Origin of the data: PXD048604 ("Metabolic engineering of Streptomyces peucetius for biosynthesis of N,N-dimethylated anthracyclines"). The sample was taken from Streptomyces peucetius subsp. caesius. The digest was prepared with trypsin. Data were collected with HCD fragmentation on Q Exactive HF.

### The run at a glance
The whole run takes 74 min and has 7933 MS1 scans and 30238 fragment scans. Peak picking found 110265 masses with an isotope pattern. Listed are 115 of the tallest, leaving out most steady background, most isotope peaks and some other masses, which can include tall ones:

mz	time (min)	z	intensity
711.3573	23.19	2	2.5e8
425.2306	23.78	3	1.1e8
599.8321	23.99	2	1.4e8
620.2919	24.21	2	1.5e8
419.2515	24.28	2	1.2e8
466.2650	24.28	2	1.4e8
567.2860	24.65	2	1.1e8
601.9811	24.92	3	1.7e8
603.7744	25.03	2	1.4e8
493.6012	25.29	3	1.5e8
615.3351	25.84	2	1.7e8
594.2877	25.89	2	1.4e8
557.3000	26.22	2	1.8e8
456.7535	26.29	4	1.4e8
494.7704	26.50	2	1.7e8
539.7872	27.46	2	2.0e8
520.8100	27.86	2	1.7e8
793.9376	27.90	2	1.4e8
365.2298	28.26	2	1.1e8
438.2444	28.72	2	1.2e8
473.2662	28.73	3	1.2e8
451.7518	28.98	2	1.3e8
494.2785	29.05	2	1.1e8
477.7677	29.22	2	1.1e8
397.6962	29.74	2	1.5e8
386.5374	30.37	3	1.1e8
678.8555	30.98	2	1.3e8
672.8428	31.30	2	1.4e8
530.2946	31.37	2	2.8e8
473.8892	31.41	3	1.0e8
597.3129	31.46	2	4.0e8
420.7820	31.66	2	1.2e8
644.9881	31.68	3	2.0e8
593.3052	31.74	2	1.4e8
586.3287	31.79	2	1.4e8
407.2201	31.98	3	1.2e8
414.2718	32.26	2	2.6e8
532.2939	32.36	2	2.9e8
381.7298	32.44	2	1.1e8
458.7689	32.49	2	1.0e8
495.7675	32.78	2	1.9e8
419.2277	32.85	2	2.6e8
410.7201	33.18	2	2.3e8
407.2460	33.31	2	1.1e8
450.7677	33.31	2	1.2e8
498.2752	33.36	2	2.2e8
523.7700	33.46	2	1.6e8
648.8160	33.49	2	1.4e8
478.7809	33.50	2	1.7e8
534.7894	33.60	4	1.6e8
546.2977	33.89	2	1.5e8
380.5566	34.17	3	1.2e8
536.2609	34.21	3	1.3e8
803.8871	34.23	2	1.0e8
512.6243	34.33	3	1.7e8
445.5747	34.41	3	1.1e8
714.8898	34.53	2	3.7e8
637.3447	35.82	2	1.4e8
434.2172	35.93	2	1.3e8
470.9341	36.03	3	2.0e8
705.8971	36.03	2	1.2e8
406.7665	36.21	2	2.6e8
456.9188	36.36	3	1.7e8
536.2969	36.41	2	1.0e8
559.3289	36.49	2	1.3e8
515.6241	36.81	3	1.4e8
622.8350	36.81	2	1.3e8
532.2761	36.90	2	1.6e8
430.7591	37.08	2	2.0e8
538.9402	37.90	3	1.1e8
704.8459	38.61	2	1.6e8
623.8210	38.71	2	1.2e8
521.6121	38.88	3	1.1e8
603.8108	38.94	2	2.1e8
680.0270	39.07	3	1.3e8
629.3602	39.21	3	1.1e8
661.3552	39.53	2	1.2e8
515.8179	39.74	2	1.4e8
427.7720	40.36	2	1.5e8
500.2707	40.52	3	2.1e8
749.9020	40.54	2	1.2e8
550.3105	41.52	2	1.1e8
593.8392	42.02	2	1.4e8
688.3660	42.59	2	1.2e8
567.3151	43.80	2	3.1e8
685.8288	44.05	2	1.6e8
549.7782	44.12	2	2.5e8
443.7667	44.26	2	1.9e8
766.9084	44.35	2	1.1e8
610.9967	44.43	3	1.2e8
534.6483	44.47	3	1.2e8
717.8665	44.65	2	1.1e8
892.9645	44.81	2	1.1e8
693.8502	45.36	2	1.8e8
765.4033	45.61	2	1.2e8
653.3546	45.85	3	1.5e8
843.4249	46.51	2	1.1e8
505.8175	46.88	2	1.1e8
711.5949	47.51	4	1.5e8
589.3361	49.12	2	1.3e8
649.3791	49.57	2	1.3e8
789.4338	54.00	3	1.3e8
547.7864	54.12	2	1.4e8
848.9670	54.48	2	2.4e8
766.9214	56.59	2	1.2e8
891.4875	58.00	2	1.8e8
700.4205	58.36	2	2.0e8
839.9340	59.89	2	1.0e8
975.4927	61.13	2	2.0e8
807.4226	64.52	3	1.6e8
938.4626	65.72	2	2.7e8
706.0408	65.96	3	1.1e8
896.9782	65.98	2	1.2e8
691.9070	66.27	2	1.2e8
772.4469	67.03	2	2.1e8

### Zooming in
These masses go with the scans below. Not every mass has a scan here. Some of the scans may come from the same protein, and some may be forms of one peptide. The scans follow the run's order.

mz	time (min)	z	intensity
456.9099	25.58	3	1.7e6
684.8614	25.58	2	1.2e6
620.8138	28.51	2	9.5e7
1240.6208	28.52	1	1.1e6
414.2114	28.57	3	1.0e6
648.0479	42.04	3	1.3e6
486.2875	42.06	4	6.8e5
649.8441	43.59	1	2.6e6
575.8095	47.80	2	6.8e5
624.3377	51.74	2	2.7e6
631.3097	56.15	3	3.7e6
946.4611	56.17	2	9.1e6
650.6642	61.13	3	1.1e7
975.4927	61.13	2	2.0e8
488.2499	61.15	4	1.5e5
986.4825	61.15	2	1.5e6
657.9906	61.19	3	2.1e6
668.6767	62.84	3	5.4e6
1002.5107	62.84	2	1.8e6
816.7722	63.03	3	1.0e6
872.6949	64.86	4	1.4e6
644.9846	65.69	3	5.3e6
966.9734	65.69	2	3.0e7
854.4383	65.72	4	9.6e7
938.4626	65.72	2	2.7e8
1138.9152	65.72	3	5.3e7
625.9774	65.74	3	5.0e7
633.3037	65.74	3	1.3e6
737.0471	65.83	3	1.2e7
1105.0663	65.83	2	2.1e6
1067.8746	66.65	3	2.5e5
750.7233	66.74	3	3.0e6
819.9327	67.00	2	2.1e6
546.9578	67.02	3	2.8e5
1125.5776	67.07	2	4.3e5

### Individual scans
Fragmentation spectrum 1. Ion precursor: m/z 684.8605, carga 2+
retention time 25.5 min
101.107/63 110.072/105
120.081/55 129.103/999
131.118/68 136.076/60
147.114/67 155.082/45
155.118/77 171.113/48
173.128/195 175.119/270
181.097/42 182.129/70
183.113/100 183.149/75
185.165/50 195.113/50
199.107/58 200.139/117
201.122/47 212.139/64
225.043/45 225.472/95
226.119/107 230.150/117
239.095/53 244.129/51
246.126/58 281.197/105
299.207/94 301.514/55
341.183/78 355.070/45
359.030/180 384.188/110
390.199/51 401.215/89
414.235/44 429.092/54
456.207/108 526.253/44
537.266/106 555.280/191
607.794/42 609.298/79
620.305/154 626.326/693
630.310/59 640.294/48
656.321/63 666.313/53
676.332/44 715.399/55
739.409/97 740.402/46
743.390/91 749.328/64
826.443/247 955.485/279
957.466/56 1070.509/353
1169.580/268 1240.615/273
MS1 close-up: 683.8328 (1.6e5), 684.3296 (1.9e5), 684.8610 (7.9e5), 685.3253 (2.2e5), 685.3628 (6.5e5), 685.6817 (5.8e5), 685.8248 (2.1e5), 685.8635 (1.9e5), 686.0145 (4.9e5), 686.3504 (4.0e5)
Peak labels:
101.107: a(1)
171.113: int(AV)
173.128: int(SI-CO)
175.119: y(1)
182.129: b(2)-H2O
183.113: b(2)-NH3
200.139: b(2)
201.122: int(SI)
226.119: int(PQ)
281.197: b(3)-H2O
299.207: b(3)
384.188: y(3)-NH3
401.215: y(3)
414.235: b(4)
526.253: b(5)-NH3
609.298: y(5)-NH3
626.326: y(5)
630.310: b(6)
715.399: a(7)
739.409: y(6)
743.390: b(7)
826.443: y(7)
955.485: y(8)
1070.509: y(9)
1169.580: y(10)
1240.615: y(11)
Ranked matches: {"KAVDESIPQPER": "secure, 99%"}
From: Elongation factor Tu (tuf, A0ABY6ICY7)

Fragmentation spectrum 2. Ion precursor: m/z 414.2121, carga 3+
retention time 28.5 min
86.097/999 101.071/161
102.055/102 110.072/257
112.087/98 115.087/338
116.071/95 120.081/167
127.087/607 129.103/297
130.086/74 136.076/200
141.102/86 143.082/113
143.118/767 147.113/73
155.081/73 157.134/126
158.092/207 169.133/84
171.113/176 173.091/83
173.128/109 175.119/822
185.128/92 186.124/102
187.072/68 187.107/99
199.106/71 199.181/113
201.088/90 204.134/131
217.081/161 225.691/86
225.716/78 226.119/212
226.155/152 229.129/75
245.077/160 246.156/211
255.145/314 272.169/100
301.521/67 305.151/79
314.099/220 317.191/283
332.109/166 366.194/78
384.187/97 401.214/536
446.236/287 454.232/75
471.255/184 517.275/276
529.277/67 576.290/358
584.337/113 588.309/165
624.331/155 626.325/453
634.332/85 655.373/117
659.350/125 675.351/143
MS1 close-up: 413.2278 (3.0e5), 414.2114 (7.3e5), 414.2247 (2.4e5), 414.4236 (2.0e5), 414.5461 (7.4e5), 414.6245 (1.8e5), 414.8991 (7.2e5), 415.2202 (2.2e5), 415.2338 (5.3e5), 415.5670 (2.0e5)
Relative to scan 1, the neutral mass is about 128.09 Da lighter. Shared peaks include that scan's y(1), y(3) and y(5). Shifted by that mass: that scan's b(3) to 171.113 (b(2) here).
Peak labels:
86.097: L/I immonium
101.071: Q immonium
102.055: E immonium
112.087: R-NH3 immonium
143.118: a(2)
158.092: y(1)-NH3
171.113: b(2)
175.119: y(1)
305.151: y(5)-NH3 2+
314.099: int(DES-H2O)
332.109: int(DES)
384.187: y(3)-NH3
401.214: y(3)
529.277: y(4)
576.290: y(10)-H2O 2+
626.325: y(5)
Ranked matches: {"AVDESIPQPER": "secure, 98%"}
From: Elongation factor Tu (tuf, A0ABY6ICY7)
Likely co-fragmented peptide: KQDVIAAAEAAR/3 at m/z 414.90, with y(2) 246.156, y(3) 317.191, y(4) 446.236, b(4) 471.255, y(5) 517.275, b(5) 584.337, y(6) 588.309, b(6) 655.373, y(7) 659.350

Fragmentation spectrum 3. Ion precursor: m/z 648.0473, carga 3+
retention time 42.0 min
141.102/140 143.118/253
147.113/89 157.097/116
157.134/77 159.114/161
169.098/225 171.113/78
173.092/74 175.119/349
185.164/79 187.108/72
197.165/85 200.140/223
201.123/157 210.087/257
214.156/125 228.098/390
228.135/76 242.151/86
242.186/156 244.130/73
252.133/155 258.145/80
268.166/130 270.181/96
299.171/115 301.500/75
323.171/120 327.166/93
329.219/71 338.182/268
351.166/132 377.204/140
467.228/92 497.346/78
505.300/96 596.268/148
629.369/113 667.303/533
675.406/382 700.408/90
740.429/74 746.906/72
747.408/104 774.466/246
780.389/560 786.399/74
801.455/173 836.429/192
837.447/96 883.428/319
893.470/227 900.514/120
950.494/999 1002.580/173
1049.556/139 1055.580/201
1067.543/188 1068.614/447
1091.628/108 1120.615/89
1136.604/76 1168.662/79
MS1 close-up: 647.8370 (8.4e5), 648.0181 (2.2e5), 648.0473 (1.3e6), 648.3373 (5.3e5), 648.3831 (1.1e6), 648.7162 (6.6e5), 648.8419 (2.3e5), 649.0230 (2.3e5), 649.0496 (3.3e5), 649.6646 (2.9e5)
Peak labels:
147.113: y(1)
157.097: b(2)
242.186: a(3)
258.145: y(2)-H2O
270.181: b(3)
377.204: y(3)
497.346: b(5)
505.300: y(4)
675.406: y(6)
740.429: b(7)
774.466: y(7)
1002.580: y(9)
1055.580: b(10)
1168.662: b(11)
Ranked matches: {"GVLKVNETVDIVGIKTEK": "secure, 99%"}
From: Elongation factor Tu (tuf, A0ABY6ICY7)

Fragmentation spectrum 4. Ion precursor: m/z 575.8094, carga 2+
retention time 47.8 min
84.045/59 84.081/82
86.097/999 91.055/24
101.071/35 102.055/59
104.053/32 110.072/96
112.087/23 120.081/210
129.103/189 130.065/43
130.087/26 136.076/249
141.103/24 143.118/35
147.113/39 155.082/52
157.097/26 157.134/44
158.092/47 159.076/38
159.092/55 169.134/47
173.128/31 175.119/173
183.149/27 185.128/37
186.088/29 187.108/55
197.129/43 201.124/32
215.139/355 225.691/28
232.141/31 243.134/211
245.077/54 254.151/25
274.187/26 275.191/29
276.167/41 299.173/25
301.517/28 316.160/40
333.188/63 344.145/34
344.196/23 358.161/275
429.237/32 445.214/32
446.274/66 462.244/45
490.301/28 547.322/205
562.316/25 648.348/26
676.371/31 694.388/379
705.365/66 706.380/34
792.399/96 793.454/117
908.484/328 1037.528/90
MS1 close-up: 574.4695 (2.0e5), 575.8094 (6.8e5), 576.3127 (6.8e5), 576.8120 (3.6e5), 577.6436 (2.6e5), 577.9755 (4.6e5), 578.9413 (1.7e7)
Peak labels:
84.045: E-H2O immonium
86.097: L/I immonium
102.055: E immonium
112.087: R-NH3 immonium
120.081: F immonium
158.092: y(1)-NH3
159.076: int(TG)
175.119: y(1)
215.139: a(2)
232.141: y(2)
243.134: b(2)
245.077: int(ED)
316.160: y(3)-NH3
333.188: y(3)
344.145: int(EDV)
358.161: b(3)
446.274: y(4)
547.322: y(5)
676.371: y(6)-H2O
694.388: y(6)
793.454: y(7)
908.484: y(8)
1037.528: y(9)
Ranked matches: {"IEDVFTITGR": "secure, 99%"}
From: Elongation factor Tu (tuf, A0ABY6ICY7)

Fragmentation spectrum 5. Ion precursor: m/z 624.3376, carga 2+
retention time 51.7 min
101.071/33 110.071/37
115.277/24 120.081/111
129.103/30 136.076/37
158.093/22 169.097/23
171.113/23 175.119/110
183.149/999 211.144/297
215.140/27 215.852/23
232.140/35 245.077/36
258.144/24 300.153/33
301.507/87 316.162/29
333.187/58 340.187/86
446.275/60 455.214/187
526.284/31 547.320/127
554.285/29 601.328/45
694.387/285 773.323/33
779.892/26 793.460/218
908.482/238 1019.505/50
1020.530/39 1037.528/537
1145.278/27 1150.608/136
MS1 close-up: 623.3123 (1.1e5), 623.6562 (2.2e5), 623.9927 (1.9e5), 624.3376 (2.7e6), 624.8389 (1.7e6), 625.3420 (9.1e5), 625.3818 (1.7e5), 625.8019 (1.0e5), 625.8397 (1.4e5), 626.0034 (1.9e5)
Compared with scan 4, the neutral mass is about 97.06 Da heavier. Recurring here: scan 4's y(2), y(3), y(4), y(5), y(6), y(7), y(8) and y(9). Moved by the same mass: scan 4's b(2) to 340.187 (b(3) here), b(3) to 455.214 (b(4) here).
Peak labels:
120.081: F immonium
158.093: y(1)-NH3
175.119: y(1)
183.149: a(2)
211.144: b(2)
215.140: int(TI)
232.140: y(2)
245.077: int(ED)
316.162: y(3)-NH3
333.187: y(3)
340.187: b(3)
446.275: y(4)
455.214: b(4)
526.284: a(5)
547.320: y(5)
554.285: b(5)
694.387: y(6)
793.460: y(7)
908.482: y(8)
1019.505: y(9)-H2O
1037.528: y(9)
1150.608: y(10)
Ranked matches: {"PIEDVFTITGR": "secure, 99%"}
From: Elongation factor Tu (tuf, A0ABY6ICY7)

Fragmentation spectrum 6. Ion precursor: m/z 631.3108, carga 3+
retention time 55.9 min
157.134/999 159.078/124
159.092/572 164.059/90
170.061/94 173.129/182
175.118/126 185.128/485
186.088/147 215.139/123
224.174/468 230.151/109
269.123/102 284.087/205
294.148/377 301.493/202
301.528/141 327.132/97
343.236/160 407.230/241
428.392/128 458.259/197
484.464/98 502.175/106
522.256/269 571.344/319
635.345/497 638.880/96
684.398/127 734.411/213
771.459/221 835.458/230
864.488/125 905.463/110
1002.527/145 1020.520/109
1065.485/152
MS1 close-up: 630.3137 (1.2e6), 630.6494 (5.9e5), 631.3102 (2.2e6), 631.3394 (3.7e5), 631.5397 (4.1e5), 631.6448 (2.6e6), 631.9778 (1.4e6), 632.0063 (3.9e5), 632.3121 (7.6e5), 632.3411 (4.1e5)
Peak labels:
157.134: a(2)
159.092: W immonium
185.128: b(2)
186.088: int(GQ)
230.151: y(2)-CH4SO
294.148: y(2)
343.236: y(3)-CH4SO
407.230: y(3)
458.259: y(4)-CH4SO
522.256: y(4)
571.344: y(5)-CH4SO
635.345: y(5)
734.411: y(6)
771.459: y(7)-CH4SO
835.458: y(7)
1002.527: y(9)-H2O
1020.520: y(9)
Ranked matches: {"ALEGDAEWGQTVLDLM[+15.9949]K": "secure, 99%"}
From: Elongation factor Tu (tuf, A0ABY6ICY7)

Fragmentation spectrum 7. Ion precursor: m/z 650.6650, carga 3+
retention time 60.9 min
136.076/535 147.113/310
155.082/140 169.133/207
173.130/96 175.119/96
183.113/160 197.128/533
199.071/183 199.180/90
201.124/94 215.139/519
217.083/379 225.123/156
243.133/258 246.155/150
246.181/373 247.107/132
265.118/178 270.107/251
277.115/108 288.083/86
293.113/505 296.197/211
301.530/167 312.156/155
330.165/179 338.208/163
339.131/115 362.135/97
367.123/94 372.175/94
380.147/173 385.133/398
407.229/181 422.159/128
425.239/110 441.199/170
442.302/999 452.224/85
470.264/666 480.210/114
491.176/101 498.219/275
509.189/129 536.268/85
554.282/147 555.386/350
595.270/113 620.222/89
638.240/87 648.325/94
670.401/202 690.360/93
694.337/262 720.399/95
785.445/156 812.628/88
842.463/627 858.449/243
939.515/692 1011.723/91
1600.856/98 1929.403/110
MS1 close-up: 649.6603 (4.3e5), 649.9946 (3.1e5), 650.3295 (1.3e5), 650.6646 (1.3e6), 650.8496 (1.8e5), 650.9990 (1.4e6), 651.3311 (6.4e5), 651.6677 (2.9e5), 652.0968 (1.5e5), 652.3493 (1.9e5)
Peak labels:
136.076: Y immonium
147.113: y(1)
155.082: int(PG)
169.133: int(PV-CO)
173.130: y(3) 2+
183.113: int(LS-H2O)
197.128: int(PV)
199.071: int(SE-H2O)
201.124: int(LS)
215.139: a(2)
217.083: int(SE)
225.123: b(2)-H2O
243.133: b(2)
246.181: y(2)
265.118: int(EY-CO)
270.107: int(PGD)
288.083: int(GDD)
293.113: int(EY)
296.197: int(PVV)
312.156: int(LSE-H2O)
330.165: int(LSE)
338.208: b(3)-H2O
362.135: int(SEY-H2O)
380.147: int(SEY)
385.133: int(PGDD)
422.159: int(EYE)
425.239: b(4)-H2O
441.199: int(DDLP)
442.302: y(4)
470.264: y(9) 2+
498.219: int(PGDDL)
509.189: int(SEYE)
554.282: b(5)-H2O
555.386: y(5)
595.270: int(PGDDLP)
785.445: y(7)
842.463: y(8)
939.515: y(9)
Ranked matches: {"ELLSEYEFPGDDLPVVK": "secure, 99%"}
From: Elongation factor Tu (tuf, A0ABY6ICY7)

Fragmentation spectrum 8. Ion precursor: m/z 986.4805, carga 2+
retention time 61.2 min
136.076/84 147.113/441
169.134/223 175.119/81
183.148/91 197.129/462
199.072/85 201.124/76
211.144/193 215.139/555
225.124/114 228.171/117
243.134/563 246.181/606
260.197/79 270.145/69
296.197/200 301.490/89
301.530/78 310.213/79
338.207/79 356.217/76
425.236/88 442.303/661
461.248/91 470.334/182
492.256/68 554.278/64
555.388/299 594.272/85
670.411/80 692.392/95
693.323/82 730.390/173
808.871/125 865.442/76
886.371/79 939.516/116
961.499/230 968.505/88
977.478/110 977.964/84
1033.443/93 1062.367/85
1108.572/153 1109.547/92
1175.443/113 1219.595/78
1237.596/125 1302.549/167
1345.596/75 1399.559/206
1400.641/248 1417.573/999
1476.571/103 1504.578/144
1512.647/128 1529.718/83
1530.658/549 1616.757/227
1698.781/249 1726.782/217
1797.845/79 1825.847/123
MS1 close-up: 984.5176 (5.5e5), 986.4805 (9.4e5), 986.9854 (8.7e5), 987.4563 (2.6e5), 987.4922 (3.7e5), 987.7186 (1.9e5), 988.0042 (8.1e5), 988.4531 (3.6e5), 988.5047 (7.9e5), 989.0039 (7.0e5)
Relative to scan 7, this peptide measures about 21.97 Da heavier. Recurring here: scan 7's b(2), y(1), y(2), y(4), y(5) and y(9).
Peak labels:
136.076: Y immonium
147.113: y(1)
169.134: int(PV-CO)
183.148: int(LP-CO)
197.129: int(PV)
201.124: int(LS)
211.144: int(LP)
215.139: a(2)
225.124: b(2)-H2O
228.171: y(2)-H2O
243.134: b(2)
246.181: y(2)
296.197: int(PVV)
310.213: int(LPV)
338.207: b(3)-H2O
356.217: b(3)
425.236: b(4)-H2O
442.303: y(4)
555.388: y(5)
594.272: b(5)
670.411: y(6)
808.871: y(14) 2+
886.371: b(7)
939.516: y(9)
977.478: precursor-H2O 2+
977.964: precursor-NH3 2+
1033.443: b(8)
1302.549: b(11)
1399.559: b(12)-H2O
1417.573: b(12)
1512.647: b(13)-H2O
1529.718: y(13)
1530.658: b(13)
1616.757: y(14)
1698.781: a(15)
1726.782: b(15)
1797.845: a(16)
1825.847: b(16)
Ranked matches: {"ELLSEYEFPGDDLPVVK with a sodium ion in place of a proton (+21.982 Da); the site is not settled": "probable, 90%"}
From: Elongation factor Tu (tuf, A0ABY6ICY7)

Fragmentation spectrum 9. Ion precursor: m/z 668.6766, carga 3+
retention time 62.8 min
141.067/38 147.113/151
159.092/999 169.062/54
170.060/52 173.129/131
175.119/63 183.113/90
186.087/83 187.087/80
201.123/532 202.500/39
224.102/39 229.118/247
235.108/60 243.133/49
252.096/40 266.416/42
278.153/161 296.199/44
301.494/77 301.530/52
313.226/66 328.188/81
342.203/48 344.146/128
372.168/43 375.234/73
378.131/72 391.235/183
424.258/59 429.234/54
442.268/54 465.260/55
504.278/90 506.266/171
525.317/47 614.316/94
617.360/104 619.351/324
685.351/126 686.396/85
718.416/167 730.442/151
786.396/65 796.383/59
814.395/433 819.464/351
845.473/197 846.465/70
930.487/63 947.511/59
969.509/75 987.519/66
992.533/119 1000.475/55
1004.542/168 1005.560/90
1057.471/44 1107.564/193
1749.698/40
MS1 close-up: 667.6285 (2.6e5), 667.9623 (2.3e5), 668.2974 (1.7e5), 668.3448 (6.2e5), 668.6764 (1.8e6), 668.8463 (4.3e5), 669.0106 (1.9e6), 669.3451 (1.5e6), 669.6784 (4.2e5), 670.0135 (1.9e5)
Peak labels:
147.113: y(1)
159.092: W immonium
173.129: int(TV-CO)
183.113: b(2)-NH3
186.087: int(GQ)
201.123: int(TV)
229.118: int(LD)
243.133: int(LE)
278.153: y(2)
296.199: b(3)-NH3
313.226: b(3)
328.188: int(VLD)
342.203: int(LDL)
372.168: int(WGQ)
391.235: y(3)
424.258: b(4)-H2O
429.234: int(TVLD)
442.268: b(4)
465.260: y(8)-H2O 2+
506.266: y(4)
614.316: b(6)
619.351: y(5)
685.351: b(7)
718.416: y(6)
786.396: a(8)
796.383: b(8)-H2O
814.395: b(8)
819.464: y(7)
930.487: y(8)-NH3
947.511: y(8)
987.519: y(9)-NH3
1000.475: b(9)
1004.542: y(9)
Ranked matches: {"KALEGDAEWGQTVLDLMK": "secure, 99%"}
From: Elongation factor Tu (tuf, A0ABY6ICY7)

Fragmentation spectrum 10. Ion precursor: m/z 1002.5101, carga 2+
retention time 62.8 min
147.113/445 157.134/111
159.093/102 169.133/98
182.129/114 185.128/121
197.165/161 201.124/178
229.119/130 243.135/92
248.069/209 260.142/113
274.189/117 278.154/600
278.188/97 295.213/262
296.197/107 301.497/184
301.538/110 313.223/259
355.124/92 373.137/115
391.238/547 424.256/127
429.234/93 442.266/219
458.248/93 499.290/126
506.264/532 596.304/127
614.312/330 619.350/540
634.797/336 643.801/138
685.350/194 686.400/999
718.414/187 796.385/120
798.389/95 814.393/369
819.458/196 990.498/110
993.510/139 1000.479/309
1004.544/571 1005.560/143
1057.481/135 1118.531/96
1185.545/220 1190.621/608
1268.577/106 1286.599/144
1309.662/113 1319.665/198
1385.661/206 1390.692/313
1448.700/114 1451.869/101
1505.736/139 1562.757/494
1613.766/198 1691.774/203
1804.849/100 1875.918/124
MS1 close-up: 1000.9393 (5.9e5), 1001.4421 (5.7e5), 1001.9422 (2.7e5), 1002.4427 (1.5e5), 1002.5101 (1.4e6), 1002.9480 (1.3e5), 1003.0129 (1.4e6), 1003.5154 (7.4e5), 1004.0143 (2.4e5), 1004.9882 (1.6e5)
Same neutral mass as scan 9, at another charge and at about the same time. The peaks in common include that scan's y(1), y(2), y(3), y(4), y(5), y(6), y(7) and y(9).
Peak labels:
147.113: y(1)
157.134: int(AL-CO)
159.093: W immonium
182.129: b(2)-H2O
185.128: int(AL)
201.124: int(TV)
229.119: int(LD)
243.135: int(LE)
260.142: y(2)-H2O
278.154: y(2)
295.213: b(3)-H2O
296.197: b(3)-NH3
313.223: b(3)
373.137: int(EGDA)
391.238: y(3)
424.256: b(4)-H2O
429.234: int(TVLD)
442.266: b(4)
499.290: b(5)
506.264: y(4)
596.304: b(6)-H2O
614.312: b(6)
619.350: y(5)
634.797: b(12)-H2O 2+
643.801: b(12) 2+
685.350: b(7)
718.414: y(6)
796.385: b(8)-H2O
798.389: b(15)-H2O 2+
814.393: b(8)
819.458: y(7)
993.510: precursor-H2O 2+
1000.479: b(9)
1004.544: y(9)
1057.481: b(10)
1185.545: b(11)
1190.621: y(10)
1268.577: b(12)-H2O
1286.599: b(12)
1319.665: y(11)
1385.661: b(13)
1390.692: y(12)
1505.736: y(13)
1562.757: y(14)
1613.766: b(15)
1691.774: y(15)
1804.849: y(16)
1875.918: y(17)
Ranked matches: {"KALEGDAEWGQTVLDLMK": "secure, 99%"}
From: Elongation factor Tu (tuf, A0ABY6ICY7)

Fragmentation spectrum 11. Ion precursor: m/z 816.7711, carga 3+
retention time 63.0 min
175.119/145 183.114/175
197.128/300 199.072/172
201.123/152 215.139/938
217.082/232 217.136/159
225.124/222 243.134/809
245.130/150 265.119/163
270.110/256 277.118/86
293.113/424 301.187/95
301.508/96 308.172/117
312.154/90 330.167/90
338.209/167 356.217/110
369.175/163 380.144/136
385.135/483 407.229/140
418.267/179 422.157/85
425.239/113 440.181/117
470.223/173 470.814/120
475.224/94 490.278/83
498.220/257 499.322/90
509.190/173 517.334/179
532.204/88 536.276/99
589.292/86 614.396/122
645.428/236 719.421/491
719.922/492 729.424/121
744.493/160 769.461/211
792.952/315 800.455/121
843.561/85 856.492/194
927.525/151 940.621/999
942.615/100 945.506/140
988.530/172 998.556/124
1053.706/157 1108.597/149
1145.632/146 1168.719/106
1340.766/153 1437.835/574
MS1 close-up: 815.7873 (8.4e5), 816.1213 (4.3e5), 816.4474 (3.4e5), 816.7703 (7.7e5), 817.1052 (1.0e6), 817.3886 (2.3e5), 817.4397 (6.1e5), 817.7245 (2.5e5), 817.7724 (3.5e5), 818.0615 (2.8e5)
Relative to scan 7, this peptide measures about 498.32 Da heavier. Shared peaks include that scan's b(2). Shifted by that mass: that scan's y(1) to 645.428 (y(6) here), y(2) to 744.493 (y(7) here), y(4) to 940.621 (y(9) here), y(5) to 1053.706 (y(10) here), y(8) to 1340.766 (y(13) here).
Peak labels:
197.128: int(PV)
199.072: int(SE-H2O)
201.123: y(4)-NH3 2+
215.139: a(2)
217.082: int(SE)
225.124: b(2)-H2O
243.134: b(2)
245.130: int(FP)
265.119: int(EY-CO)
270.110: int(PGD)
277.118: int(EF)
293.113: int(EY)
312.154: int(LSE-H2O)
330.167: int(LSE)
338.209: b(3)-H2O
356.217: b(3)
380.144: int(SEY)
385.135: int(PGDD)
418.267: y(4)
422.157: int(EYE)
425.239: b(4)-H2O
440.181: int(YEF)
470.814: y(9) 2+
498.220: int(PGDDL)
499.322: y(5)-H2O
509.190: int(SEYE)
517.334: y(5)
645.428: y(6)
719.421: y(14) 2+
719.922: y(14) 2+ isotope
744.493: y(7)
792.952: y(15) 2+
843.561: y(8)
940.621: y(9)
1053.706: y(10)
1168.719: y(11)
1340.766: y(13)
1437.835: y(14)
Ranked matches: {"ELLSEYEFPGDDLPVVKVSALK": "secure, 99%"}
From: Elongation factor Tu (tuf, A0ABY6ICY7)

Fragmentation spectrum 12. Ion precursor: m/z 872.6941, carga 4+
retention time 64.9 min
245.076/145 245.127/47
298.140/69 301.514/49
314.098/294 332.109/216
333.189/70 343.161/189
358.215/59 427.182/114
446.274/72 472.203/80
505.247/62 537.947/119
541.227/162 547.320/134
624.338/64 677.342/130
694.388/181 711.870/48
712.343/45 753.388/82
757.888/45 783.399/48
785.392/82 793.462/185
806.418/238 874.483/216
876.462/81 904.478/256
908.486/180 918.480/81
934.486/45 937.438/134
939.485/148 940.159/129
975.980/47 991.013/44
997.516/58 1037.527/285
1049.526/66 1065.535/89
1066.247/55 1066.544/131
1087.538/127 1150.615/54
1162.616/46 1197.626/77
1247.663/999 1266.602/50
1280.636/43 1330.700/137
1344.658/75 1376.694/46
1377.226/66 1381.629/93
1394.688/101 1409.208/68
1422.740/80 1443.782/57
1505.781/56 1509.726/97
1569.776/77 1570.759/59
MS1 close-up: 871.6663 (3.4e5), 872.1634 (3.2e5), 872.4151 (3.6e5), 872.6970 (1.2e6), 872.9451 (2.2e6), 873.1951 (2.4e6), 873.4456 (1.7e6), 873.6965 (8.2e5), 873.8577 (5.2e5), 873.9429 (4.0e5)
Compared with scan 5, the neutral mass is about 2240.09 Da heavier. The peaks in common include that scan's y(3), y(4), y(5), y(6), y(7), y(8), y(9) and y(10).
Peak labels:
245.076: int(DE)
245.127: int(PF)
314.098: int(DES-H2O)
332.109: int(DES)
333.189: y(3)
343.161: b(3)
358.215: int(PFL)
446.274: y(4)
472.203: b(4)
505.247: int(PFLM[+15.9949])
541.227: b(5)-H2O
547.320: y(5)
624.338: y(11) 2+
694.388: y(6)
793.462: y(7)
876.462: y(15) 2+
908.486: y(8)
939.485: y(24) 3+
1037.527: y(9)
1087.538: y(28) 3+
1150.615: y(10)
1247.663: y(11)
1330.700: y(12)-CH4SO
1376.694: y(12)-H2O
1394.688: y(12)
1443.782: y(13)-CH4SO
1569.776: b(27)-NH3 2+
Ranked matches: {"[+57.0215]-AVDESIPQPERDVDKPFLM[+15.9949]PIEDVFTITGR": "favoured, 70%"}
From: Elongation factor Tu (tuf, A0ABY6ICY7), if the peptide is right

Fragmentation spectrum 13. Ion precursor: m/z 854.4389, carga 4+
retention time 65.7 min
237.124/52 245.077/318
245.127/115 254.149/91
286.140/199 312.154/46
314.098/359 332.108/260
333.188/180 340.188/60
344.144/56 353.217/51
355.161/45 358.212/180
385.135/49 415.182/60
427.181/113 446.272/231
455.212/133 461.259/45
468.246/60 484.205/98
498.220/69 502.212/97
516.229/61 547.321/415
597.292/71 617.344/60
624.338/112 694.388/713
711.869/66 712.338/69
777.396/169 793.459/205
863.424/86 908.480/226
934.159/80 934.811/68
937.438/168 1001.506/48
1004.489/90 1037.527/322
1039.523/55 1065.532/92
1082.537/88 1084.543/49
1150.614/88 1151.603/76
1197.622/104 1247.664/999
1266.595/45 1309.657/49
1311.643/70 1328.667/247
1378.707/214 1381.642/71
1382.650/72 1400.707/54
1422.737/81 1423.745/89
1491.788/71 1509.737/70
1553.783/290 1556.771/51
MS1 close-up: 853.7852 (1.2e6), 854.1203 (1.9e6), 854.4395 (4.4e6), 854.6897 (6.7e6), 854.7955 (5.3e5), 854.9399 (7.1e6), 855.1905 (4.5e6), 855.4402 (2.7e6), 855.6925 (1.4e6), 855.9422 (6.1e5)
Against scan 5, the neutral mass is about 2167.07 Da heavier. Recurring here: scan 5's y(3), y(4), y(5), y(6), y(7), y(8), y(9) and y(10).
Peak labels:
245.077: int(DE)
245.127: int(PF)
286.140: b(3)
314.098: int(DES-H2O)
332.108: int(DES)
333.188: y(3)
340.188: int(PIE)
344.144: int(VDE)
355.161: int(QPE)
358.212: int(PFL)
415.182: b(4)
446.272: y(4)
455.212: int(PIED)
484.205: b(5)-H2O
502.212: b(5)
547.321: y(5)
597.292: b(6)-H2O
624.338: y(11) 2+
694.388: y(6)
793.459: y(7)
908.480: y(8)
934.159: y(24) 3+
1037.527: y(9)
1084.543: b(19) 2+
1150.614: y(10)
1247.664: y(11)
1311.643: b(23) 2+
1378.707: y(12)
1400.707: y(24) 2+
1491.788: y(13)
1556.771: y(27)-NH3 2+
Ranked matches: {"AVDESIPQPERDVDKPFLMPIEDVFTITGR": "secure, 99%"}
From: Elongation factor Tu (tuf, A0ABY6ICY7)

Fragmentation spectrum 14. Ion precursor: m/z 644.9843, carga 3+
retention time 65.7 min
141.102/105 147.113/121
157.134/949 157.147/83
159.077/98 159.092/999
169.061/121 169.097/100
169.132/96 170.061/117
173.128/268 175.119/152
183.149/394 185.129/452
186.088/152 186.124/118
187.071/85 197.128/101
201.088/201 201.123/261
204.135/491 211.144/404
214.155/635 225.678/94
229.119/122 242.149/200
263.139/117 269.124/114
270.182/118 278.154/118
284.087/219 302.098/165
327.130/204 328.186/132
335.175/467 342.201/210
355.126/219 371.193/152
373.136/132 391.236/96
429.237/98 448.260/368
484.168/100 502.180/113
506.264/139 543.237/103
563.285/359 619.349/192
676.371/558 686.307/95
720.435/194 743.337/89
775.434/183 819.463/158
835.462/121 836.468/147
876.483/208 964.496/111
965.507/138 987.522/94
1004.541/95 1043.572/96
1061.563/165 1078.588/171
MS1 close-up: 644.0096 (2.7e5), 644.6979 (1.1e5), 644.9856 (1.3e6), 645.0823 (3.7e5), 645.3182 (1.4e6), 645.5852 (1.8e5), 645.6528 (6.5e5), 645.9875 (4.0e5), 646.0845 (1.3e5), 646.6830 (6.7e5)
Relative to scan 6, the neutral mass is about 41.02 Da heavier. The peaks in common include scan 6's b(2). Shifted by that mass: that scan's y(2) to 335.175, y(3) to 448.260, y(4) to 563.285, y(5) to 676.371, y(6) to 775.434.
Peak labels:
157.134: a(2)
159.077: int(EG-CO)
159.092: W immonium
169.061: int(EG-H2O)
173.128: int(TV-CO)
185.129: b(2)
186.088: int(GQ)
186.124: y(1)-H2O
187.071: int(EG)
201.088: int(AE)
201.123: int(TV)
204.135: y(1)
229.119: int(LD)
284.087: int(EGD-H2O)
302.098: int(EGD)
328.186: int(VLD)
335.175: y(2)
342.201: int(LDL)
371.193: b(4)
373.136: int(EGDA)
429.237: int(TVLD)
448.260: y(3)
563.285: y(4)
676.371: y(5)
686.307: b(7)
775.434: y(6)
876.483: y(7)
987.522: y(8)-NH3
1004.541: y(8)
1061.563: y(9)
Ranked matches: {"ALEGDAEWGQTVLDLMK[+57.0215]": "uncertain, 60%", "ALEGDAEWGQTVLDLM[+57.0215]K": "outside chance, 10%"}
From: Elongation factor Tu (tuf, A0ABY6ICY7), if the peptide is right

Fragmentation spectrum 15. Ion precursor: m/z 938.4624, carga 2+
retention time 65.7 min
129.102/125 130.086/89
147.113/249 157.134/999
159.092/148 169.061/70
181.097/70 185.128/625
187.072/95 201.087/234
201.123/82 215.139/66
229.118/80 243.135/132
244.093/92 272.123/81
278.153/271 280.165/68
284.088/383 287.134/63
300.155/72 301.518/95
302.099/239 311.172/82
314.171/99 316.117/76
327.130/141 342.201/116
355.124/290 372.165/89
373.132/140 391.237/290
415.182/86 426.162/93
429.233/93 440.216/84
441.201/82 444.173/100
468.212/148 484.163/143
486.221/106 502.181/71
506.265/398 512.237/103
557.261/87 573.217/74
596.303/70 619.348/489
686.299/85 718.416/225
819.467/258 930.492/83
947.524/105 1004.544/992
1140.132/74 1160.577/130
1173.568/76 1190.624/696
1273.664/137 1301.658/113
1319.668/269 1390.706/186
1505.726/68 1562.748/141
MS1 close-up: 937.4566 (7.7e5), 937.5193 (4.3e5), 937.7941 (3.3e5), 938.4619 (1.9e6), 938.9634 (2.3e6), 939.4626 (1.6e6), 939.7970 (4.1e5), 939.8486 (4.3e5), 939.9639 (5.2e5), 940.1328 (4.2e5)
Compared with scan 6, the neutral mass is about 16.00 Da lighter. The peaks in common include that scan's b(2). Moved by the same mass: that scan's y(2) to 278.153, y(3) to 391.237, y(4) to 506.265, y(5) to 619.348, y(6) to 718.416.
Peak labels:
129.102: y(1)-H2O
130.086: y(1)-NH3
147.113: y(1)
157.134: a(2)
159.092: W immonium
169.061: int(EG-H2O)
185.128: b(2)
187.072: int(EG)
201.087: int(AE)
201.123: int(TV)
215.139: int(LE-CO)
229.118: int(LD)
243.135: int(LE)
244.093: int(GDA)
278.153: y(2)
284.088: int(EGD-H2O)
287.134: int(GQT)
300.155: int(LEG)
302.099: int(EGD)
314.171: b(3)
316.117: int(DAE)
342.201: int(LDL)
372.165: int(WGQ)
391.237: y(3)
415.182: int(LEGD)
429.233: int(TVLD)
468.212: b(5)-H2O
486.221: b(5)
506.265: y(4)
557.261: b(6)
619.348: y(5)
686.299: b(7)
718.416: y(6)
819.467: y(7)
930.492: y(8)-NH3
947.524: y(8)
1004.544: y(9)
1190.624: y(10)
1301.658: y(11)-H2O
1319.668: y(11)
1390.706: y(12)
1505.726: y(13)
1562.748: y(14)
Ranked matches: {"ALEGDAEWGQTVLDLMK": "secure, 99%"}
From: Elongation factor Tu (tuf, A0ABY6ICY7)

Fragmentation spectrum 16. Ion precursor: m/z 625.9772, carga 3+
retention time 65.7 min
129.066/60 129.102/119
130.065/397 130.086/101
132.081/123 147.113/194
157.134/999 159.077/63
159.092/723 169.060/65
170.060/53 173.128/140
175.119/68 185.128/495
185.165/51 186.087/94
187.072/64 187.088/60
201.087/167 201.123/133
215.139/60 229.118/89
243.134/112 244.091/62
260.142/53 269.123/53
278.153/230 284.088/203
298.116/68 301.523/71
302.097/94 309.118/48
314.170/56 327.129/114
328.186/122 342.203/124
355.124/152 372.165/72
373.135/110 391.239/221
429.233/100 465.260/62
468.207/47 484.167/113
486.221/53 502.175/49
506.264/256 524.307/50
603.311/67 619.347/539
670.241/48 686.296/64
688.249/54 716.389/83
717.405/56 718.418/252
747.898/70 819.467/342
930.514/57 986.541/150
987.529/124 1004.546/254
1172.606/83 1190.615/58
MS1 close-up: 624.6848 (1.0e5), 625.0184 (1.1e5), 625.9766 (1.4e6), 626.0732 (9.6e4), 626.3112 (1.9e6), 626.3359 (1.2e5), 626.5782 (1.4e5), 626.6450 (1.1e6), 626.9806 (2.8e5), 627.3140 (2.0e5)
The same neutral mass as scan 15, in a different charge state and at about the same time. Recurring here: scan 15's y(2), y(3), y(4), y(5), y(6), y(7), y(9) and y(10).
Peak labels:
129.102: y(1)-H2O
130.086: y(1)-NH3
147.113: y(1)
157.134: a(2)
159.077: int(EG-CO)
159.092: W immonium
169.060: int(EG-H2O)
173.128: int(TV-CO)
185.128: b(2)
186.087: int(GQ)
187.072: int(EG)
201.087: int(AE)
201.123: int(TV)
215.139: int(LE-CO)
229.118: int(LD)
243.134: int(LE)
244.091: int(GDA)
260.142: y(2)-H2O
278.153: y(2)
284.088: int(EGD-H2O)
302.097: int(EGD)
314.170: b(3)
328.186: int(VLD)
342.203: int(LDL)
372.165: int(WGQ)
373.135: int(EGDA)
391.239: y(3)
429.233: int(TVLD)
465.260: y(8)-H2O 2+
468.207: b(5)-H2O
486.221: b(5)
506.264: y(4)
619.347: y(5)
686.296: b(7)
718.418: y(6)
819.467: y(7)
986.541: y(9)-H2O
987.529: y(9)-NH3
1004.546: y(9)
1172.606: y(10)-H2O
1190.615: y(10)
Ranked matches: {"ALEGDAEWGQTVLDLMK": "secure, 99%"}
From: Elongation factor Tu (tuf, A0ABY6ICY7)

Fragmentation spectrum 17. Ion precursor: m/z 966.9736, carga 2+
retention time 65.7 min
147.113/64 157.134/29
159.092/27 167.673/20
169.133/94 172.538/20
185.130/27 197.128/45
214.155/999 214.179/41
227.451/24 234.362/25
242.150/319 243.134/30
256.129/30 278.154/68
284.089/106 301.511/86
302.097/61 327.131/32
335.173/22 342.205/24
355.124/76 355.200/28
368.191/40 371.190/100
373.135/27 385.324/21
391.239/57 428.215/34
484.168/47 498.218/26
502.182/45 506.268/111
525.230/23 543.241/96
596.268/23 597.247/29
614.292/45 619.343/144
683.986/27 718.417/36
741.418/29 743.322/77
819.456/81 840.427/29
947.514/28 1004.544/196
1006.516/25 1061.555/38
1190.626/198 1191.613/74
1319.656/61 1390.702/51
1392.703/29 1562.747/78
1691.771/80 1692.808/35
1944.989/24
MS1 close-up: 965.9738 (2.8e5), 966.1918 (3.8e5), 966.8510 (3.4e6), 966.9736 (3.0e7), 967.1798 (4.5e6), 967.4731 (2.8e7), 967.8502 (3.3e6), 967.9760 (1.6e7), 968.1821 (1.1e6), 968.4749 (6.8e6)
Against scan 15, this peptide measures about 57.02 Da heavier. Recurring here: scan 15's y(6), y(7), y(8), y(9), y(10), y(11), y(12) and y(14). Shifted by that mass: that scan's b(2) to 242.150, b(3) to 371.190, b(5) to 543.241, b(7) to 743.322.
Peak labels:
147.113: y(1)
159.092: W immonium
214.155: a(2)
242.150: b(2)
243.134: int(LE)
278.154: y(2)
284.089: int(EGD-H2O)
302.097: int(EGD)
342.205: int(LDL)
371.190: b(3)
373.135: int(EGDA)
391.239: y(3)
428.215: b(4)
506.268: y(4)
525.230: b(5)-H2O
543.241: b(5)
596.268: b(6)-H2O
619.343: y(5)
718.417: y(6)
743.322: b(7)
819.456: y(7)
947.514: y(8)
1004.544: y(9)
1190.626: y(10)
1319.656: y(11)
1390.702: y(12)
1562.747: y(14)
Ranked matches: {"[+57.0215]-ALEGDAEWGQTVLDLMK": "favoured, 65%"}
From: Elongation factor Tu (tuf, A0ABY6ICY7), if the peptide is right

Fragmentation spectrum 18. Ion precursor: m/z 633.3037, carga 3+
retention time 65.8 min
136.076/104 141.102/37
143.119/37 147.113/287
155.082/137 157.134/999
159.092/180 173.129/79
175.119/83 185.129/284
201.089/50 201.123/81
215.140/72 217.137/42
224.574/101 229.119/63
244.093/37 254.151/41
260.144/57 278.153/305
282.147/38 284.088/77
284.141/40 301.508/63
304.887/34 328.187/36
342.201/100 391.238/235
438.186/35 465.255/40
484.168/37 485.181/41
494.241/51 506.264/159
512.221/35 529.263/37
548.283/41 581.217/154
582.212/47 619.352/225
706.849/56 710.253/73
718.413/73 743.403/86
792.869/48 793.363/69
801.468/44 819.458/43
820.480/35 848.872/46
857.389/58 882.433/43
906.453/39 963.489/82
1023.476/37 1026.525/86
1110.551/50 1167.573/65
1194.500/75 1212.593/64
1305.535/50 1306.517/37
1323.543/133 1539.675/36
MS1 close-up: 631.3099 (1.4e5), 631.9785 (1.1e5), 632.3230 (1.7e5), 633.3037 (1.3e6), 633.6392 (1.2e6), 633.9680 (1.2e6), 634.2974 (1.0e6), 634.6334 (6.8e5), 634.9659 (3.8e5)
Peak labels: no assignments
Ranked matches: unknown

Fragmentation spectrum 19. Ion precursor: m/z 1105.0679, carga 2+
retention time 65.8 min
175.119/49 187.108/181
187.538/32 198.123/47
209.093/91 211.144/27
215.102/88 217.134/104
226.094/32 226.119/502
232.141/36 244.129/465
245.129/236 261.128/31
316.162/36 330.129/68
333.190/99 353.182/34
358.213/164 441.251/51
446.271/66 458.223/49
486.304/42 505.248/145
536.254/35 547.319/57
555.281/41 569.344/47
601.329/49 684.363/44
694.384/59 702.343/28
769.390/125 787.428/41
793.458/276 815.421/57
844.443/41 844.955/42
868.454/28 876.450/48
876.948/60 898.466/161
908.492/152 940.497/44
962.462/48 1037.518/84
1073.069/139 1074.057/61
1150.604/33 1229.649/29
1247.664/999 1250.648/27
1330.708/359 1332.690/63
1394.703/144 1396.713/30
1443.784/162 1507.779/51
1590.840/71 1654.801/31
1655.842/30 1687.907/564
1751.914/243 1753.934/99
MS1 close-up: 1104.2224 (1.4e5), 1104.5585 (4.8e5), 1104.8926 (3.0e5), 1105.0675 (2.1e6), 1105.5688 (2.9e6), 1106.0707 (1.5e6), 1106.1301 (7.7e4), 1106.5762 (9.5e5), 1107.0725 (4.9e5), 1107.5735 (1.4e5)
Against scan 5, the neutral mass is about 961.46 Da heavier. Recurring here: that scan's y(3), y(4), y(5), y(6), y(7), y(8), y(9) and y(10).
Peak labels:
175.119: y(1)
187.108: a(2)
211.144: int(PI)
215.102: b(2)
217.134: int(PF-CO)
232.141: y(2)
244.129: int(DK)
245.129: int(PF)
261.128: int(LM[+15.9949])
316.162: y(3)-NH3
330.129: b(3)
333.190: y(3)
358.213: int(PFL)
446.271: y(4)
458.223: b(4)
486.304: int(KPFL)
505.248: int(PFLM[+15.9949])
547.319: y(5)
555.281: b(5)
694.384: y(6)
702.343: b(6)
787.428: a(7)
793.458: y(7)
815.421: b(7)
876.450: y(15) 2+
876.948: y(15) 2+ isotope
898.466: b(8)-CH4SO
908.492: y(8)
940.497: y(16) 2+
962.462: b(8)
1037.518: y(9)
1073.069: precursor-CH4SO 2+
1150.604: y(10)
1229.649: y(11)-H2O
1247.664: y(11)
1394.703: y(12)
1443.784: y(13)-CH4SO
1507.779: y(13)
1590.840: y(14)-CH4SO
1687.907: y(15)-CH4SO
1751.914: y(15)
Ranked matches: {"DVDKPFLM[+15.9949]PIEDVFTITGR": "secure, 99%"}
From: Elongation factor Tu (tuf, A0ABY6ICY7)

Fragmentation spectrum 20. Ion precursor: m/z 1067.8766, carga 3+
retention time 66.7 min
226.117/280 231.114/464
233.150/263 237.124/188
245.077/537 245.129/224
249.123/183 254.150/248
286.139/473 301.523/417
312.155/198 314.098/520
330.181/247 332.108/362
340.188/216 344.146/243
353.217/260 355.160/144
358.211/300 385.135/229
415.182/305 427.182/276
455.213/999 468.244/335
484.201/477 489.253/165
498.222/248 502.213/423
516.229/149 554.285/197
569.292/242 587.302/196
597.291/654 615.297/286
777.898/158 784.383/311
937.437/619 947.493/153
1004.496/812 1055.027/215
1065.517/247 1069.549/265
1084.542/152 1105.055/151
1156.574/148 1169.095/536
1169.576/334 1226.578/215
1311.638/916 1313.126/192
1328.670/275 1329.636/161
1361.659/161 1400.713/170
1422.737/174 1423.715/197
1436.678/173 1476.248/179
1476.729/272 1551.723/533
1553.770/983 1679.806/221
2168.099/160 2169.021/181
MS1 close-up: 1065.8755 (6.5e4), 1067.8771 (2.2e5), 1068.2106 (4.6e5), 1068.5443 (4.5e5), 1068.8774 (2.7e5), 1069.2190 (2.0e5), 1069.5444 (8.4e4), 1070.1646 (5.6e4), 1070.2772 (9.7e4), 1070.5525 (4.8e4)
Against scan 13, the neutral mass is about 213.12 Da lighter. The peaks in common include that scan's b(3), b(4), b(5), b(19) 2+ and b(23) 2+. Shifted by that mass: that scan's y(4) to 233.150 (y(2) here).
Peak labels:
233.150: y(2)
286.139: b(3)
314.098: int(DES-H2O)
332.108: int(DES)
340.188: int(PIE)
344.146: int(VDE)
355.160: int(QPE)
358.211: int(PFL)
415.182: b(4)
455.213: int(PIED)
484.201: b(5)-H2O
489.253: int(PFLM)
502.213: b(5)
554.285: int(PIEDV)
587.302: a(6)
597.291: b(6)-H2O
615.297: b(6)
1084.542: b(19) 2+
1311.638: b(23) 2+
1476.729: b(26)-NH3 2+
1551.723: b(14)
1679.806: b(15)
Ranked matches: {"AVDESIPQPERDVDKPFLMPIEDVFTIT": "probable, 90%"}
From: Elongation factor Tu (tuf, A0ABY6ICY7)

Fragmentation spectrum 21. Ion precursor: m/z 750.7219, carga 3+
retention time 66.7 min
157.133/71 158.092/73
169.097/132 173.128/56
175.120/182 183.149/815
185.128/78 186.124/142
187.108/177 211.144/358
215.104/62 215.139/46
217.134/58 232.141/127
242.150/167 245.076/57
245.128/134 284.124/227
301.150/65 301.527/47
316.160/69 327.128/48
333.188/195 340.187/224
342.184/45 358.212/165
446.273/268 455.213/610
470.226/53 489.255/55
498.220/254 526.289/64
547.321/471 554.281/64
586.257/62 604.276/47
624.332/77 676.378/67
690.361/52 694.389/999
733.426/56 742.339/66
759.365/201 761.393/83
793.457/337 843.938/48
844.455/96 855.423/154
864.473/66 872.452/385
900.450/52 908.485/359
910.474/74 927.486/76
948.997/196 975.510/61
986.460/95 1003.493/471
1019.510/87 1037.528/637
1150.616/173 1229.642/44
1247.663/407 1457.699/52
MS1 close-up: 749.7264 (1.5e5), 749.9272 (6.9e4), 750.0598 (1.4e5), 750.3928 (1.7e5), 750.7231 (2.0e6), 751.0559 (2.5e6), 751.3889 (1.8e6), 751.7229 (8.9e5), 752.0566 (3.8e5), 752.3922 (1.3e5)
Peak labels:
158.092: y(1)-NH3
175.120: y(1)
183.149: int(PI-CO)
187.108: a(2)
211.144: int(PI)
215.104: b(2)
215.139: int(TI)
217.134: int(PF-CO)
232.141: y(2)
245.076: int(ED)
245.128: int(PF)
301.150: int(DK[+57.0215])
316.160: y(3)-NH3
333.188: y(3)
340.187: int(PIE)
342.184: int(LMP)
358.212: int(PFL)
446.273: y(4)
455.213: int(PIED)
489.255: int(PFLM)
498.220: b(4)-NH3
547.321: y(5)
554.281: int(PIEDV)
624.332: y(11) 2+
676.378: y(6)-H2O
694.389: y(6)
742.339: b(6)-NH3
759.365: b(6)
793.457: y(7)
844.455: a(7)
855.423: b(7)-NH3
872.452: b(7)
908.485: y(8)
986.460: b(8)-NH3
1003.493: b(8)
1019.510: y(9)-H2O
1037.528: y(9)
1150.616: y(10)
1229.642: y(11)-H2O
1247.663: y(11)
1457.699: b(12)
Ranked matches: {"DVDK[+57.0215]PFLMPIEDVFTITGR": "uncertain, 50%", "[+57.0215]-DVDKPFLMPIEDVFTITGR": "outside chance, 15%", "DVD[+57.0215]KPFLMPIEDVFTITGR": "outside chance, 10%"}
From: Elongation factor Tu (tuf, A0ABY6ICY7), if the peptide is right

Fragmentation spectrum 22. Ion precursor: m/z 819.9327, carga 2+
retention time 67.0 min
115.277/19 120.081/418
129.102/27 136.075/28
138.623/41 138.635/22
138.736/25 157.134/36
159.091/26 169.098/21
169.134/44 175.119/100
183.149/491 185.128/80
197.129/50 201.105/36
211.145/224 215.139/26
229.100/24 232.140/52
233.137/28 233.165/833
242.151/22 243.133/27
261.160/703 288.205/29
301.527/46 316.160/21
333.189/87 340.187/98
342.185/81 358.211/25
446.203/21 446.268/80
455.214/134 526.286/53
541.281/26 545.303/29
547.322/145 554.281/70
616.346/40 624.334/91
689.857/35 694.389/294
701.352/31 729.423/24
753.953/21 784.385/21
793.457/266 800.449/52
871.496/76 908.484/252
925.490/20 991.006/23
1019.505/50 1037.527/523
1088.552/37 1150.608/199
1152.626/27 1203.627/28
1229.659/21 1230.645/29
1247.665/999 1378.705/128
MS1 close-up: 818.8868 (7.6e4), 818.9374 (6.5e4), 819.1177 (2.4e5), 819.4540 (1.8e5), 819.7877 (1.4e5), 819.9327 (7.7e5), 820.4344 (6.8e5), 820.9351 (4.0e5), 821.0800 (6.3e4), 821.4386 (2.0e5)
Relative to scan 5, the neutral mass is about 391.19 Da heavier. Shared peaks include scan 5's y(3), y(4), y(5), y(6), y(7), y(8), y(9) and y(10).
Peak labels:
120.081: F immonium
175.119: y(1)
183.149: int(PI-CO)
197.129: int(TI-H2O)
201.105: int(MP-CO)
211.145: int(PI)
215.139: int(TI)
229.100: int(MP)
232.140: y(2)
233.165: a(2)
243.133: int(IE)
261.160: b(2)
316.160: y(3)-NH3
333.189: y(3)
340.187: int(PIE)
342.185: int(LMP)
446.268: y(4)
455.214: int(PIED)
547.322: y(5)
554.281: int(PIEDV)
624.334: y(11) 2+
689.857: y(12) 2+
694.389: y(6)
701.352: int(PIEDVF)
793.457: y(7)
908.484: y(8)
1019.505: y(9)-H2O
1037.527: y(9)
1150.608: y(10)
1229.659: y(11)-H2O
1230.645: y(11)-NH3
1247.665: y(11)
1378.705: y(12)
Ranked matches: {"FLMPIEDVFTITGR": "secure, 99%"}
From: Elongation factor Tu (tuf, A0ABY6ICY7)

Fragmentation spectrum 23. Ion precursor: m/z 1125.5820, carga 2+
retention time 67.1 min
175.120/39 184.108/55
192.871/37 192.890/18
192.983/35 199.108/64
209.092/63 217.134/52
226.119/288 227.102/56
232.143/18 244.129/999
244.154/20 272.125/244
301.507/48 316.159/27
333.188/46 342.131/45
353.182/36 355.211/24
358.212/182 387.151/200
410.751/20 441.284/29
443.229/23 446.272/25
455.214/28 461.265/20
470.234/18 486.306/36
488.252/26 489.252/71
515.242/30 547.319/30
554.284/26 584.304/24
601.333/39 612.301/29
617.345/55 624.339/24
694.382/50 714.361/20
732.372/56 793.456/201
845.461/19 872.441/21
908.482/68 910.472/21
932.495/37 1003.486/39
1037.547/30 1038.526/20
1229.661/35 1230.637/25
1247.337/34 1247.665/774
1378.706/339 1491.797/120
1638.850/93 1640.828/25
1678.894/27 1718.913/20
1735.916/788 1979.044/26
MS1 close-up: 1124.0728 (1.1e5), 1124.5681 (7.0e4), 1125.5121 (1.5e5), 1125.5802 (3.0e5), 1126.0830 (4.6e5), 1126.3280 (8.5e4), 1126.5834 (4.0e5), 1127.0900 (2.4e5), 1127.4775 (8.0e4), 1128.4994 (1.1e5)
Against scan 19, the neutral mass is about 41.03 Da heavier. The peaks in common include scan 19's y(2), y(3), y(4), y(5), y(6), y(7), y(8) and y(11). Moved by the same mass: scan 19's b(8) to 1003.486.
Peak labels:
175.120: y(1)
232.143: y(2)
244.129: a(2)
272.125: b(2)
316.159: y(3)-NH3
333.188: y(3)
358.212: int(PFL)
387.151: b(3)
446.272: y(4)
455.214: int(PIED)
486.306: int(KPFL)
488.252: int(DKPF)
489.252: int(PFLM)
515.242: b(4)
547.319: y(5)
554.284: int(PIEDV)
584.304: a(5)
612.301: b(5)
624.339: y(11) 2+
694.382: y(6)
793.456: y(7)
872.441: b(7)
908.482: y(8)
932.495: y(16) 2+
1003.486: b(8)
1037.547: y(9)
1038.526: b(18) 2+
1229.661: y(11)-H2O
1230.637: y(11)-NH3
1247.665: y(11)
1378.706: y(12)
1491.797: y(13)
1638.850: y(14)
1718.913: y(15)-NH3
1735.916: y(15)
1979.044: y(17)
Ranked matches: {"[+57.0215]-DVDKPFLMPIEDVFTITGR": "favoured, 65%", "D[+57.0215]VDKPFLMPIEDVFTITGR": "outside chance, 5%"}
From: Elongation factor Tu (tuf, A0ABY6ICY7), if the peptide is right

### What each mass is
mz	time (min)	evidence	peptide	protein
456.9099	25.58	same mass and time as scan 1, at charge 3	KAVDESIPQPER	tuf
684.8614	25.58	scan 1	KAVDESIPQPER	tuf
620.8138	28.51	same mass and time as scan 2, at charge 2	AVDESIPQPER	tuf
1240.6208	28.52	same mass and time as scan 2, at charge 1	AVDESIPQPER	tuf
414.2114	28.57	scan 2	AVDESIPQPER	tuf
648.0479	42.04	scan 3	GVLKVNETVDIVGIKTEK	tuf
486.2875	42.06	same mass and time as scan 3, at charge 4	GVLKVNETVDIVGIKTEK	tuf
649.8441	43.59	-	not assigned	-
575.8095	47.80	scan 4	IEDVFTITGR	tuf
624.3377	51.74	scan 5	PIEDVFTITGR	tuf
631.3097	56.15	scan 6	ALEGDAEWGQTVLDLM[+15.9949]K	tuf
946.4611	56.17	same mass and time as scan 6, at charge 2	ALEGDAEWGQTVLDLM[+15.9949]K	tuf
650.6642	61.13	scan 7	ELLSEYEFPGDDLPVVK	tuf
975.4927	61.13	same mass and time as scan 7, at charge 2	ELLSEYEFPGDDLPVVK	tuf
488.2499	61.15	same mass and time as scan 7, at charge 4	ELLSEYEFPGDDLPVVK	tuf
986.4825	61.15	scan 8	ELLSEYEFPGDDLPVVK plus a sodium ion in place of a proton (+21.982 Da), site not determined	tuf
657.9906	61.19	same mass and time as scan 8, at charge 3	ELLSEYEFPGDDLPVVK with a sodium ion in place of a proton (+21.982 Da) (unlocalised)	tuf
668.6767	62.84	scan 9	KALEGDAEWGQTVLDLMK	tuf
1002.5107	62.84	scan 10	KALEGDAEWGQTVLDLMK	tuf
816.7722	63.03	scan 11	ELLSEYEFPGDDLPVVKVSALK	tuf
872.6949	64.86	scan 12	[+57.0215]-AVDESIPQPERDVDKPFLM[+15.9949]PIEDVFTITGR (uncertain)	tuf, if the peptide is right
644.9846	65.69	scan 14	ALEGDAEWGQTVLDLMK[+57.0215] (uncertain)	tuf, if the peptide is right
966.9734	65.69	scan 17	[+57.0215]-ALEGDAEWGQTVLDLMK (uncertain)	tuf, if the peptide is right
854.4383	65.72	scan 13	AVDESIPQPERDVDKPFLMPIEDVFTITGR	tuf
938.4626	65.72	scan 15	ALEGDAEWGQTVLDLMK	tuf
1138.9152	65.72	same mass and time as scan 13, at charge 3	AVDESIPQPERDVDKPFLMPIEDVFTITGR	tuf
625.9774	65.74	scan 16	ALEGDAEWGQTVLDLMK	tuf
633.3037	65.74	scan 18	not assigned	-
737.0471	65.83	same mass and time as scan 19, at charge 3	DVDKPFLM[+15.9949]PIEDVFTITGR	tuf
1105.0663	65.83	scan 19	DVDKPFLM[+15.9949]PIEDVFTITGR	tuf
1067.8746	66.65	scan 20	AVDESIPQPERDVDKPFLMPIEDVFTIT	tuf
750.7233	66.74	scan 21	DVDK[+57.0215]PFLMPIEDVFTITGR (only a guess)	tuf, if the peptide is right
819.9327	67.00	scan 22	FLMPIEDVFTITGR	tuf
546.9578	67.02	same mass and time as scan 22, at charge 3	FLMPIEDVFTITGR	tuf
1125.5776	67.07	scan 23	[+57.0215]-DVDKPFLMPIEDVFTITGR (uncertain)	tuf, if the peptide is right

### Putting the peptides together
- Scans 1, 2, 3, 4, 5, 6, 7, 8, 9, 10, 11, 13, 15, 16, 19, 20 and 22: 13 peptides of Elongation factor Tu (tuf, A0ABY6ICY7). These scans cover residues 158-226 and 237-254 of its 397 residues. Scans 12, 14, 17, 21 and 23 may belong here too.